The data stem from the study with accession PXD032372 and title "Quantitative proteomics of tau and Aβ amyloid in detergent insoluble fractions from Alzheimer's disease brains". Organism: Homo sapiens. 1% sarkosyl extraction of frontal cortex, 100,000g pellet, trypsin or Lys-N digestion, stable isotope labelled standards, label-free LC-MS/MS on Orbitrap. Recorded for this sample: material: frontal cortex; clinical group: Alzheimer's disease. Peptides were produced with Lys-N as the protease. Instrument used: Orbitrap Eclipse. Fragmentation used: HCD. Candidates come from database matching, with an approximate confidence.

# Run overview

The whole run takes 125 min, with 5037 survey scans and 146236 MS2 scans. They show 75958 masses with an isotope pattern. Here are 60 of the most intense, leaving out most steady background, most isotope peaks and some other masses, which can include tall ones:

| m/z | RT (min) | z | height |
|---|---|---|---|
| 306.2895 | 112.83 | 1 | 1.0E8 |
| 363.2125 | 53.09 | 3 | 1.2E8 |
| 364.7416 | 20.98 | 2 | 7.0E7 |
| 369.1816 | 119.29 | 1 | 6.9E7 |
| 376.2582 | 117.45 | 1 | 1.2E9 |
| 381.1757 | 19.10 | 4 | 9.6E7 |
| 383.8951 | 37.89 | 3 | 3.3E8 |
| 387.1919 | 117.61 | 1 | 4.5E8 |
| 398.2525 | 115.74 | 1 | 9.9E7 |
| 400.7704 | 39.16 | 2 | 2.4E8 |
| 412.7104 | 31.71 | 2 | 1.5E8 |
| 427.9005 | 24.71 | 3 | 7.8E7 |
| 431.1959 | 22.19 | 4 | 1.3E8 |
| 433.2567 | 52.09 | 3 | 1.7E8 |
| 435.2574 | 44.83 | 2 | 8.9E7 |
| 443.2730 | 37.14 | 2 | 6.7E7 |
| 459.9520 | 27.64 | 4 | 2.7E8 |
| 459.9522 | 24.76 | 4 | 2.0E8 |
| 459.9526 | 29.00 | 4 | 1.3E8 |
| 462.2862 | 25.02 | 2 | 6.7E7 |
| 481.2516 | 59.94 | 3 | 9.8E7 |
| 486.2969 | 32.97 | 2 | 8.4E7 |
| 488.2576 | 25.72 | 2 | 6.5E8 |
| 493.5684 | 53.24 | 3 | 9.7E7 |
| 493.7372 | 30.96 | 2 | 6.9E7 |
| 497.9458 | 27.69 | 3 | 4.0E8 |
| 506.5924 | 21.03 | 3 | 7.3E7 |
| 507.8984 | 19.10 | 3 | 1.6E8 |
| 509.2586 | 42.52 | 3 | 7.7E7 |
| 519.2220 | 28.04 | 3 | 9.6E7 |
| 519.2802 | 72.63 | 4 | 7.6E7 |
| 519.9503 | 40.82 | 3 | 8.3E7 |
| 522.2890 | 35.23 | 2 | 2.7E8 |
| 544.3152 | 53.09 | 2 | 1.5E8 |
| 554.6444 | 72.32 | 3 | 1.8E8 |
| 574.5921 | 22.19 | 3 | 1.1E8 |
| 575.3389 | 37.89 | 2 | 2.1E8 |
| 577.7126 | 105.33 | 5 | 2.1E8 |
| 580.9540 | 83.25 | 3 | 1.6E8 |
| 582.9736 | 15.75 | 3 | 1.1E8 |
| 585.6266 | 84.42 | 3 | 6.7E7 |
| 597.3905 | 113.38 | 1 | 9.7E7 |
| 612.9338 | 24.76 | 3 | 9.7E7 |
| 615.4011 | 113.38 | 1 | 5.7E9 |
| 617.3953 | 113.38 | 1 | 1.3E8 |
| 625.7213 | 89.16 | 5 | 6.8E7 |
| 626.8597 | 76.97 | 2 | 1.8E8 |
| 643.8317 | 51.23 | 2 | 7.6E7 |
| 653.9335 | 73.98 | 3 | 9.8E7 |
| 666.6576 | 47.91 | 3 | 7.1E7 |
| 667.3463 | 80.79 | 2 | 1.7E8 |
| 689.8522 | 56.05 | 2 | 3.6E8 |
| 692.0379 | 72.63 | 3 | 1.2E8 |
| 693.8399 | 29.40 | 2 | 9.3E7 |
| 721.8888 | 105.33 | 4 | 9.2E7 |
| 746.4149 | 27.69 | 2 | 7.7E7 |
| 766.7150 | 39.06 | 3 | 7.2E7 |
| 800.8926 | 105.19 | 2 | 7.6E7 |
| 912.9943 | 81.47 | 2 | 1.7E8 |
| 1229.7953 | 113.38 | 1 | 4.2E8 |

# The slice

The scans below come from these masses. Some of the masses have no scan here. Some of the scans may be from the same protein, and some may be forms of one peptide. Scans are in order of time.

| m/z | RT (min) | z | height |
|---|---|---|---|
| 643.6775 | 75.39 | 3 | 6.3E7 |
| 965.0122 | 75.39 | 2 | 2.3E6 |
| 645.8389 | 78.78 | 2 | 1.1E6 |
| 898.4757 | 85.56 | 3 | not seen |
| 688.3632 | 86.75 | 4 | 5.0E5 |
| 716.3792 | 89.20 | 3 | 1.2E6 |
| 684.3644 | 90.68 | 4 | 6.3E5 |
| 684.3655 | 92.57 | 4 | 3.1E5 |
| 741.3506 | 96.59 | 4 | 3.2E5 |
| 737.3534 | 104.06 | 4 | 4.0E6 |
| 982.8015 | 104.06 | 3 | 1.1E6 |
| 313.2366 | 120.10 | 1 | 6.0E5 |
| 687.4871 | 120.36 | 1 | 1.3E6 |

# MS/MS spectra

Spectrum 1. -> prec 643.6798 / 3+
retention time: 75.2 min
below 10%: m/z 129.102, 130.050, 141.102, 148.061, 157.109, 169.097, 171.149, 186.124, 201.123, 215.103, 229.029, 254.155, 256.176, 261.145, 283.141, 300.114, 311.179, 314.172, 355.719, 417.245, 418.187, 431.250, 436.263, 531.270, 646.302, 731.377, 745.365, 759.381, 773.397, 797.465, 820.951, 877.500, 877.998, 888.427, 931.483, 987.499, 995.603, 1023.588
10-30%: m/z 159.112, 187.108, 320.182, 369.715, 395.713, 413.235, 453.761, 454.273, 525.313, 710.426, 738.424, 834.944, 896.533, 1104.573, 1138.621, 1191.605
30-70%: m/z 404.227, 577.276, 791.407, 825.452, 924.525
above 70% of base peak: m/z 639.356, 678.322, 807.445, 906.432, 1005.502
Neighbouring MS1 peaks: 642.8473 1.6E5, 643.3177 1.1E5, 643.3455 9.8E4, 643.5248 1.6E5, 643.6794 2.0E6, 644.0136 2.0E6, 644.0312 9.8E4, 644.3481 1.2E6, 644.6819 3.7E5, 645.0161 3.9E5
Proposed peptides: {"RVPTANVSVVDLTC[Carbamidomethyl]RLE": 0.99}
From: Glyceraldehyde-3-phosphate dehydrogenase (GAPDH, P04406)
Marked peaks: y1 148.061, y2 261.145, y3 417.245, y4 577.276, y5 678.322, y6 791.407, y7 906.432, y8 1005.502, y9 1104.573, y10 1191.605, b2 256.176, b4 454.273, b5 525.313, b6 639.356, b6²⁺ 320.182, b7 738.424, b7²⁺ 369.715, b8 825.452, b8²⁺ 413.235, b9 924.525, b10 1023.588, b11 1138.621, b15²⁺ 834.944, y1-H2O 130.050, y6-H2O 773.397, y7-H2O 888.427, y8-H2O 987.499, b4-H2O 436.263, b5-H2O²⁺ 254.155, b6-H2O²⁺ 311.179, b8-H2O 807.445, b8-H2O²⁺ 404.227, b9-H2O²⁺ 453.761, a7 710.426, a8 797.465, a9 896.533, a10 995.603, int VS-CO 159.112, int VS-H2O 169.097, int VS 187.108, int VD 215.103, int VVD 314.172, int TC[Carbamidomethyl]R 418.187, int LTC[Carbamidomethyl]R 531.270

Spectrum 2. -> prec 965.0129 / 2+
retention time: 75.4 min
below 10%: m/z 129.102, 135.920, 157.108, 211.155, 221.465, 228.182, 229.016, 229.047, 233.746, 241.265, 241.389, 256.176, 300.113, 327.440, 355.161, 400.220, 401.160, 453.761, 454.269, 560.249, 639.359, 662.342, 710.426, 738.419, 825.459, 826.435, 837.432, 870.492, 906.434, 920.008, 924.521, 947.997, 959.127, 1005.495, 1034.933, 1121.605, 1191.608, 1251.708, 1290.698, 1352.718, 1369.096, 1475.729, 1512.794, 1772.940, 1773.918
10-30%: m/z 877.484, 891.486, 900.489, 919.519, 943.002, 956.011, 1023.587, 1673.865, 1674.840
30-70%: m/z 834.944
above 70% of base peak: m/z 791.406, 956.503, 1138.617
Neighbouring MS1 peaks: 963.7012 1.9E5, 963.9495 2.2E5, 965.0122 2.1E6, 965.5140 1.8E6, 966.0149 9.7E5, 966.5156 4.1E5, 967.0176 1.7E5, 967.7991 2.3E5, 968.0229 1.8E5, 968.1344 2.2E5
The same neutral mass as scan 1, in a different charge state and at about the same time. The peaks in common include that scan's b9, b10, b11, b15²⁺, y6, y7, y8 and y10.
Proposed peptides: {"RVPTANVSVVDLTC[Carbamidomethyl]RLE": 0.99}
From: Glyceraldehyde-3-phosphate dehydrogenase (GAPDH, P04406)
Marked peaks: y6 791.406, y7 906.434, y8 1005.495, y10 1191.608, y11 1290.698, y13 1475.729, y15 1673.865, y15²⁺ 837.432, y16 1772.940, b2 256.176, b4 454.269, b6 639.359, b7 738.419, b8 825.459, b9 924.521, b10 1023.587, b11 1138.617, b12 1251.708, b14 1512.794, b15²⁺ 834.944, b16²⁺ 891.486, y3-NH3 400.220, y4-NH3 560.249, b9-H2O²⁺ 453.761, b11-NH3 1121.605, b15-NH3²⁺ 826.435, a2 228.182, a7 710.426, p-H2O²⁺ 956.011, p-NH3²⁺ 956.503

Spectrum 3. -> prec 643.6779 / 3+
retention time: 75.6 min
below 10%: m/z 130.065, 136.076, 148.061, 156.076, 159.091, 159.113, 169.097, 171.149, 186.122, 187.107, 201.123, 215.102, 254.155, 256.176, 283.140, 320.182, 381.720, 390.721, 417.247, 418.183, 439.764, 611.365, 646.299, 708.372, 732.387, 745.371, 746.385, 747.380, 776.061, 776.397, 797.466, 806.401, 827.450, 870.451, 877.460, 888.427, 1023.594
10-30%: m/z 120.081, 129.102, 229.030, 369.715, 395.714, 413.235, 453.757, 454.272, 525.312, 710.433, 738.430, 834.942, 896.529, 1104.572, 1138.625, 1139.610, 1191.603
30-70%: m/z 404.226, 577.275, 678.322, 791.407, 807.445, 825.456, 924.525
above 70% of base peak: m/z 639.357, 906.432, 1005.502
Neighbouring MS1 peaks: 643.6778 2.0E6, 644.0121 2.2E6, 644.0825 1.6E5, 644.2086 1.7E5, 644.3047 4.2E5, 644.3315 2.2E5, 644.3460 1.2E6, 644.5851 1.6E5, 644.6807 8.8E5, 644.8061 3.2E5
Same neutral mass as scan 2, at another charge and at about the same time. Recurring here: that scan's b9, b10, b11, b15²⁺, y6, y7, y8 and y10.
Proposed peptides: {"RVPTANVSVVDLTC[Carbamidomethyl]RLE": 0.99}
From: Glyceraldehyde-3-phosphate dehydrogenase (GAPDH, P04406)
Marked peaks: y1 148.061, y3 417.247, y4 577.275, y5 678.322, y6 791.407, y7 906.432, y8 1005.502, y9 1104.572, y10 1191.603, b2 256.176, b4 454.272, b5 525.312, b6 639.357, b6²⁺ 320.182, b7 738.430, b7²⁺ 369.715, b8 825.456, b8²⁺ 413.235, b9 924.525, b10 1023.594, b11 1138.625, b15²⁺ 834.942, y7-H2O 888.427, b2-NH3²⁺ 120.081, b5-H2O²⁺ 254.155, b8-H2O 807.445, b8-H2O²⁺ 404.226, b9-H2O²⁺ 453.757, a6 611.365, a7 710.433, a8 797.466, a9 896.529, int VS-CO 159.113, int VS-H2O 169.097, int VS 187.107, int VD 215.102, int TC[Carbamidomethyl]R 418.183

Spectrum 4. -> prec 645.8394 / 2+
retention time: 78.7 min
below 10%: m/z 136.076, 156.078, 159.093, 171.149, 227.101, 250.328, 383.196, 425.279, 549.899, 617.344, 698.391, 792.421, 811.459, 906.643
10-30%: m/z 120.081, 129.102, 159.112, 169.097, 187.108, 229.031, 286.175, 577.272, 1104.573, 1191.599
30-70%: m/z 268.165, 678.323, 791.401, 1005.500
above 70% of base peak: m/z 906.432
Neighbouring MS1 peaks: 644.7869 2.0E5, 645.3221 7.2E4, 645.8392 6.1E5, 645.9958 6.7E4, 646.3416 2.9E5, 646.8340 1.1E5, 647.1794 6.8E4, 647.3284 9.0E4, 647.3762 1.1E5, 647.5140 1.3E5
Compared with scan 2, the neutral mass is about 638.35 Da lighter. Shared peaks include that scan's y6, y7, y8 and y10. Moved by the same mass: that scan's b8 to 187.108 (b2 here), b9 to 286.175 (b3 here).
Proposed peptides: {"VSVVDLTC[Carbamidomethyl]RLE": 0.99}
From: Glyceraldehyde-3-phosphate dehydrogenase (GAPDH, P04406)
Marked peaks: y4 577.272, y5 678.323, y6 791.401, y7 906.432, y8 1005.500, y9 1104.573, y10 1191.599, b2 187.108, b3 286.175, b2-H2O 169.097, b3-H2O 268.165, a2 159.112

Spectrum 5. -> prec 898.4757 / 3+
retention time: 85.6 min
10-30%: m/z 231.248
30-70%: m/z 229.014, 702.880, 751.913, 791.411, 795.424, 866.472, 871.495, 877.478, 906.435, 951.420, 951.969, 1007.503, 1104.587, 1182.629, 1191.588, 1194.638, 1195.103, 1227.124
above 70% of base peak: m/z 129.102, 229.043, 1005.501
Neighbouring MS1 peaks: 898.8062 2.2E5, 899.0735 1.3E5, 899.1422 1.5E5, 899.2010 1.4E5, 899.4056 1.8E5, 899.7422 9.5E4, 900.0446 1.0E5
Against scan 1, this peptide measures about 764.39 Da heavier. The peaks in common include that scan's y6, y7, y8, y9 and y10. Shifted by that mass, divided by the ion's charge: that scan's b7²⁺ to 751.913 (b14²⁺ here), b8²⁺ to 795.424 (b15²⁺ here).
Proposed peptides: {"KLTGM[Oxidation]AFRVPTANVSVVDLTC[Carbamidomethyl]RLE": 0.60}
From: Glyceraldehyde-3-phosphate dehydrogenase (GAPDH, P04406), if the peptide is right
Marked peaks: y6 791.411, y7 906.435, y8 1005.501, y9 1104.587, y10 1191.588, b14²⁺ 751.913, b15²⁺ 795.424

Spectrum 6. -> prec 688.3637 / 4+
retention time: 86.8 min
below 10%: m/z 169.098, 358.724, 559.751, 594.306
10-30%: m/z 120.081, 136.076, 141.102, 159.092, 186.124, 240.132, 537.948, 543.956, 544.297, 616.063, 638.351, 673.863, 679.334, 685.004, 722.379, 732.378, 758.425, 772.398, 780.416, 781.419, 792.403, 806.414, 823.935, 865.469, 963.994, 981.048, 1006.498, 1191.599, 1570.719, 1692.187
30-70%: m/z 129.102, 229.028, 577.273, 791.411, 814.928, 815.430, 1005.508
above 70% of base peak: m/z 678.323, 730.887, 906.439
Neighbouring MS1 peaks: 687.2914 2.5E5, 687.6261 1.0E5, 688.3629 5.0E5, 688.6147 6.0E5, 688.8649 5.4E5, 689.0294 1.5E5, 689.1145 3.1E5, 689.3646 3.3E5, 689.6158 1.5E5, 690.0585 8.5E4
Compared with scan 1, the neutral mass is about 821.41 Da heavier. Shared peaks include scan 1's y4, y5, y6, y7, y8 and y10. Shifted by that mass, divided by the ion's charge: scan 1's b6²⁺ to 730.887 (b14²⁺ here), b7²⁺ to 780.416 (b15²⁺ here), b8²⁺ to 823.935 (b16²⁺ here).
Proposed peptides: {"GKLTGM[Oxidation]AFRVPTANVSVVDLTC[Carbamidomethyl]RLE": 0.80, "[Carbamidomethyl]-KLTGM[Oxidation]AFRVPTANVSVVDLTC[Carbamidomethyl]RLE": 0.05}
Different peptides fit this precursor.
From: Glyceraldehyde-3-phosphate dehydrogenase (GAPDH, P04406), if the peptide is right
Marked peaks for the first candidate: y4 577.273, y5 678.323, y6 791.411, y7 906.439, y8 1005.508, y10 1191.599, b2 186.124, b12²⁺ 638.351, b13²⁺ 673.863, b14²⁺ 730.887, b15²⁺ 780.416, b16²⁺ 823.935, b2-NH3 169.098, b3-H2O²⁺ 141.102, b14-NH3²⁺ 722.379, b16-H2O²⁺ 814.928, b16-NH3²⁺ 815.430, imm. F 120.081

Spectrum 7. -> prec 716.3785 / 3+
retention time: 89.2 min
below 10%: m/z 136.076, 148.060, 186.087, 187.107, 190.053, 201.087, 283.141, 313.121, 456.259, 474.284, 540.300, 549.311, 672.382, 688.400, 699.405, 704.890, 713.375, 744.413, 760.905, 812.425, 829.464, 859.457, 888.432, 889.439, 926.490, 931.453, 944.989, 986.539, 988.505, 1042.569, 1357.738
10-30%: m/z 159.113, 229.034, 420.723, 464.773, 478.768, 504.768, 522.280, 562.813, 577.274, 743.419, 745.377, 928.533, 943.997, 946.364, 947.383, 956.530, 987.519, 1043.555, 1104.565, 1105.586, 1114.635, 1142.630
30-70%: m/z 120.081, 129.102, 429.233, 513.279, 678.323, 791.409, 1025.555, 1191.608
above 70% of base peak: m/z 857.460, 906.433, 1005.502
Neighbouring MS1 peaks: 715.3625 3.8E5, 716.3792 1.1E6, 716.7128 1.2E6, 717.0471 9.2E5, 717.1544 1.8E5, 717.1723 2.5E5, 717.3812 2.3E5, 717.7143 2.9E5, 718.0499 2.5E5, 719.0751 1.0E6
Against scan 1, the neutral mass is about 218.10 Da heavier. Recurring here: that scan's y1, y4, y5, y6, y7, y8, y9 and y10. Moved by the same mass, divided by the ion's charge: scan 1's b2 to 474.284 (b4 here), b4 to 672.382 (b6 here), b5 to 743.419 (b7 here), b6 to 857.460 (b8 here), b6²⁺ to 429.233 (b8²⁺ here).
Proposed peptides: {"AFRVPTANVSVVDLTC[Carbamidomethyl]RLE": 0.99}
From: Glyceraldehyde-3-phosphate dehydrogenase (GAPDH, P04406)
Marked peaks: y1 148.060, y4 577.274, y5 678.323, y6 791.409, y7 906.433, y8 1005.502, y9 1104.565, y10 1191.608, b4 474.284, b6 672.382, b7 743.419, b8 857.460, b8²⁺ 429.233, b9 956.530, b9²⁺ 478.768, b10 1043.555, b10²⁺ 522.280, b11 1142.630, b17²⁺ 943.997, b8-NH3²⁺ 420.723, b10-H2O 1025.555, b10-H2O²⁺ 513.279, b11-H2O²⁺ 562.813, a8 829.464, a9 928.533, a11 1114.635, int VS-CO 159.113, int AN 186.087, int VS 187.107, imm. F 120.081

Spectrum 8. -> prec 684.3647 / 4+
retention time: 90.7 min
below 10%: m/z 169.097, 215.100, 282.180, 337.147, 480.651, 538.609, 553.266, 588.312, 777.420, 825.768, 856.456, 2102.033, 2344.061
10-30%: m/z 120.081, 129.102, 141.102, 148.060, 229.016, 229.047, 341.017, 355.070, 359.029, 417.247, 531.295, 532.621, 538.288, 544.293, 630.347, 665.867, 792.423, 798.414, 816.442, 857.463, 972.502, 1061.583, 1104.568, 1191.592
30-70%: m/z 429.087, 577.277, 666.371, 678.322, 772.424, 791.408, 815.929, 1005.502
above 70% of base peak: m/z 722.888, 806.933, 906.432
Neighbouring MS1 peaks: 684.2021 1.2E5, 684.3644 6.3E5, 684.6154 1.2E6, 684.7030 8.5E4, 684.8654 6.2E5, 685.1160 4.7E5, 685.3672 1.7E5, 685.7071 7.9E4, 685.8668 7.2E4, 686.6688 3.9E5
Proposed peptides: {"GKLTGMAFRVPTANVSVVDLTC[Carbamidomethyl]RLE": 0.40, "[Carbamidomethyl]-KLTGMAFRVPTANVSVVDLTC[Carbamidomethyl]RLE": 0.35, "K[Carbamidomethyl]LTGMAFRVPTANVSVVDLTC[Carbamidomethyl]RLE": 0.10}
From: Glyceraldehyde-3-phosphate dehydrogenase (GAPDH, P04406), if the peptide is right
Marked peaks for the first candidate: y1 148.060, y3 417.247, y4 577.277, y5 678.322, y6 791.408, y7 906.432, y8 1005.502, y9 1104.568, y10 1191.592, b6 588.312, b10 1061.583, b10²⁺ 531.295, b12²⁺ 630.347, b13²⁺ 665.867, b14²⁺ 722.888, b15²⁺ 772.424, b16²⁺ 815.929, b16³⁺ 544.293, b2-NH3 169.097, b3-NH3 282.180, b3-H2O²⁺ 141.102, b16-H2O²⁺ 806.933, b17-H2O²⁺ 856.456, int VD 215.100, imm. F 120.081, b13²⁺ isotope 666.371

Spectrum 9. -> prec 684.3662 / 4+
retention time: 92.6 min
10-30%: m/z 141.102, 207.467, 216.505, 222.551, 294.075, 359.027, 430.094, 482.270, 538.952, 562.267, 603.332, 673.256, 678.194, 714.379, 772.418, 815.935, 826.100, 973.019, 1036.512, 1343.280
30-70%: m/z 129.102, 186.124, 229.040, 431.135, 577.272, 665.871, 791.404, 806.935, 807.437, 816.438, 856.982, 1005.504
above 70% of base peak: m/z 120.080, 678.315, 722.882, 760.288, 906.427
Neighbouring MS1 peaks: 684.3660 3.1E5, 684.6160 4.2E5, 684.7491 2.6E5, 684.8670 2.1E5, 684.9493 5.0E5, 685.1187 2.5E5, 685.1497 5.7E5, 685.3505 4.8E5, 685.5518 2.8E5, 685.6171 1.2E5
Compared with scan 7, this peptide measures about 587.32 Da heavier. The peaks in common include scan 7's y4, y5, y6, y7 and y8. Moved by the same mass, divided by the ion's charge: that scan's b8²⁺ to 722.882 (b14²⁺ here), b9²⁺ to 772.418 (b15²⁺ here), b10²⁺ to 815.935 (b16²⁺ here).
Proposed peptides: {"GKLTGMAFRVPTANVSVVDLTC[Carbamidomethyl]RLE": 0.85}
From: Glyceraldehyde-3-phosphate dehydrogenase (GAPDH, P04406)
Marked peaks: y4 577.272, y5 678.315, y6 791.404, y7 906.427, y8 1005.504, b2 186.124, b13²⁺ 665.871, b14²⁺ 722.882, b14³⁺ 482.270, b15²⁺ 772.418, b16²⁺ 815.935, b3-H2O²⁺ 141.102, b14-NH3²⁺ 714.379, b16-H2O²⁺ 806.935, b16-NH3²⁺ 807.437, imm. F 120.080, b16²⁺ isotope 816.438

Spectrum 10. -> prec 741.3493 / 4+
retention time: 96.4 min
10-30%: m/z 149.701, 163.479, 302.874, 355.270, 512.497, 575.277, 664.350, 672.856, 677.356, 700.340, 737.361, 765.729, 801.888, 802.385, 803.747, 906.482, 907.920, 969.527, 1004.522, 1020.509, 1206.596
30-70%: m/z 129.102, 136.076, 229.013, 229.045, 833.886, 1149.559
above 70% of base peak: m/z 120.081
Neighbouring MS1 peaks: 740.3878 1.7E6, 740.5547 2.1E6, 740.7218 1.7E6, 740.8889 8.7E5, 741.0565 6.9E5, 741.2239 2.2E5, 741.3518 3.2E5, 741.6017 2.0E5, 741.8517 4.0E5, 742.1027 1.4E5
Proposed peptides: {"KLISWYDNEFGYSNRVVDLM[Oxidation]AHMAS": 0.55, "KLISWYDNEFGYSNRVVDLMAHM[Oxidation]AS": 0.35}
Too few site-determining ions to place the modification firmly.
From: Glyceraldehyde-3-phosphate dehydrogenase (GAPDH, P04406)
Marked peaks for the first candidate: y15²⁺ 833.886, b3 355.270, b7 906.482, b8 1020.509, b9 1149.559, b9²⁺ 575.277, b13²⁺ 802.385, y15-CH4SO²⁺ 801.888, imm. F 120.081, imm. Y 136.076

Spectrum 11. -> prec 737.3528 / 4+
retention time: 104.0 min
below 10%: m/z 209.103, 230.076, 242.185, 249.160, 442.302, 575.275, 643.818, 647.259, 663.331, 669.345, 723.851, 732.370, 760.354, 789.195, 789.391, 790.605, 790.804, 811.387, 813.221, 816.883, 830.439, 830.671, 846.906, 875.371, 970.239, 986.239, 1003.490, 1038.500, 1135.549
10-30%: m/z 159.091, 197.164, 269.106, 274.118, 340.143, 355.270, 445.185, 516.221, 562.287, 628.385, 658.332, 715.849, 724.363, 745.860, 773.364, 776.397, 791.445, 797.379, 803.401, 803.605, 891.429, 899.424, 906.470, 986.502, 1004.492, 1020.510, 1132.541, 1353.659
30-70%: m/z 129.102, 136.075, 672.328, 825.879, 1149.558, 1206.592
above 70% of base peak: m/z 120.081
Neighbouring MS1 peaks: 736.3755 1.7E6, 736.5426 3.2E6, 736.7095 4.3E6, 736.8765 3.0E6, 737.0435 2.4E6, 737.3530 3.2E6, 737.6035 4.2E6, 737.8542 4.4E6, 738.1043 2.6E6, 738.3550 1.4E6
Proposed peptides: {"KLISWYDNEFGYSNRVVDLMAHMAS": 0.99}
From: Glyceraldehyde-3-phosphate dehydrogenase (GAPDH, P04406)
Marked peaks: y4 445.185, y5 516.221, y6 647.259, y7 760.354, y8 875.371, y12²⁺ 672.328, y13²⁺ 715.849, y14²⁺ 797.379, y15²⁺ 825.879, y16²⁺ 899.424, b2 242.185, b3 355.270, b4 442.302, b5 628.385, b6 791.445, b7 906.470, b8 1020.510, b9 1149.558, b9²⁺ 575.275, b11 1353.659, b16³⁺ 658.332, y12-H2O²⁺ 663.331, y15-H2O²⁺ 816.883, b8-NH3 1003.490, b9-NH3 1132.541, int AH 209.103, int DN 230.076, int HM 269.106, int SW 274.118, int MAH 340.143, imm. F 120.081, imm. Y 136.075, imm. W 159.091

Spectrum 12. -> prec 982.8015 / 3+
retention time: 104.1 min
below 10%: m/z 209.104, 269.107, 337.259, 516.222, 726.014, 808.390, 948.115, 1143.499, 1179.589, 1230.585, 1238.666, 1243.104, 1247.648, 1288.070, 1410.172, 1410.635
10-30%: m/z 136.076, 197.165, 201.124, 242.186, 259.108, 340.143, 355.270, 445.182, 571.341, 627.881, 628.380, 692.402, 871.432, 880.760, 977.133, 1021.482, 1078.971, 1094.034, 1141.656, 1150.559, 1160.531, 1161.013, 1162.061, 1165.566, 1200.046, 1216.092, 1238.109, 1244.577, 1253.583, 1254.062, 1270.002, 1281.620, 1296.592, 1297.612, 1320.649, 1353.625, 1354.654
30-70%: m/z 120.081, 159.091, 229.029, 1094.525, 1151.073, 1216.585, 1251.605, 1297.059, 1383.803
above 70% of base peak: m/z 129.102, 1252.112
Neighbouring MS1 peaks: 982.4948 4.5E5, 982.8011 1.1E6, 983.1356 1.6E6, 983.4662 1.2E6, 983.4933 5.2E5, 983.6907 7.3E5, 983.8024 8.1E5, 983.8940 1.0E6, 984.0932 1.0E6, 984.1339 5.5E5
Same neutral mass as scan 11, at another charge and at about the same time. Shared peaks include that scan's b2, b3, b5, y4 and y5.
Proposed peptides: {"KLISWYDNEFGYSNRVVDLMAHMAS": 0.90}
From: Glyceraldehyde-3-phosphate dehydrogenase (GAPDH, P04406)
Marked peaks: y4 445.182, y5 516.222, b2 242.186, b3 355.270, b5 628.380, b11 1353.625, b18²⁺ 1094.034, b19²⁺ 1150.559, b20²⁺ 1216.092, b21²⁺ 1251.605, y22-NH3²⁺ 1288.070, b3-H2O 337.259, b21-NH3²⁺ 1243.104, p-NH3³⁺ 977.133, int MAH 340.143, imm. F 120.081, imm. Y 136.076, imm. W 159.091, b20²⁺ isotope 1216.585

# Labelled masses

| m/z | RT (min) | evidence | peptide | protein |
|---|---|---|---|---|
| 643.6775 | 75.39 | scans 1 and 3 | RVPTANVSVVDLTC[Carbamidomethyl]RLE | GAPDH |
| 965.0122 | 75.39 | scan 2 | RVPTANVSVVDLTC[Carbamidomethyl]RLE | GAPDH |
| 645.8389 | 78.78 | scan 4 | VSVVDLTC[Carbamidomethyl]RLE | GAPDH |
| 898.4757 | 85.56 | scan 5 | KLTGM[Oxidation]AFRVPTANVSVVDLTC[Carbamidomethyl]RLE (uncertain) | GAPDH, if the peptide is right |
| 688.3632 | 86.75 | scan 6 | GKLTGM[Oxidation]AFRVPTANVSVVDLTC[Carbamidomethyl]RLE (uncertain) | GAPDH, if the peptide is right |
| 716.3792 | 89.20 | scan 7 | AFRVPTANVSVVDLTC[Carbamidomethyl]RLE | GAPDH |
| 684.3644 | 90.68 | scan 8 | GKLTGMAFRVPTANVSVVDLTC[Carbamidomethyl]RLE (only a guess) | GAPDH, if the peptide is right |
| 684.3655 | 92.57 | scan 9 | GKLTGMAFRVPTANVSVVDLTC[Carbamidomethyl]RLE | GAPDH |
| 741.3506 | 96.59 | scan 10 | KLISWYDNEFGYSNRVVDLM[Oxidation]AHMAS (site uncertain) | GAPDH |
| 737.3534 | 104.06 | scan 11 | KLISWYDNEFGYSNRVVDLMAHMAS | GAPDH |
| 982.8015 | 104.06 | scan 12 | KLISWYDNEFGYSNRVVDLMAHMAS | GAPDH |
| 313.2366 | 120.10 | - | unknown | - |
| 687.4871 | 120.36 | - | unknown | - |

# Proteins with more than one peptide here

- Scans 1, 2, 3, 4, 7, 9, 10, 11 and 12: 5 peptides of Glyceraldehyde-3-phosphate dehydrogenase (GAPDH, P04406). These scans cover residues 226-250 and 309-333 of its 335 residues. Scans 5, 6 and 8 may belong here too.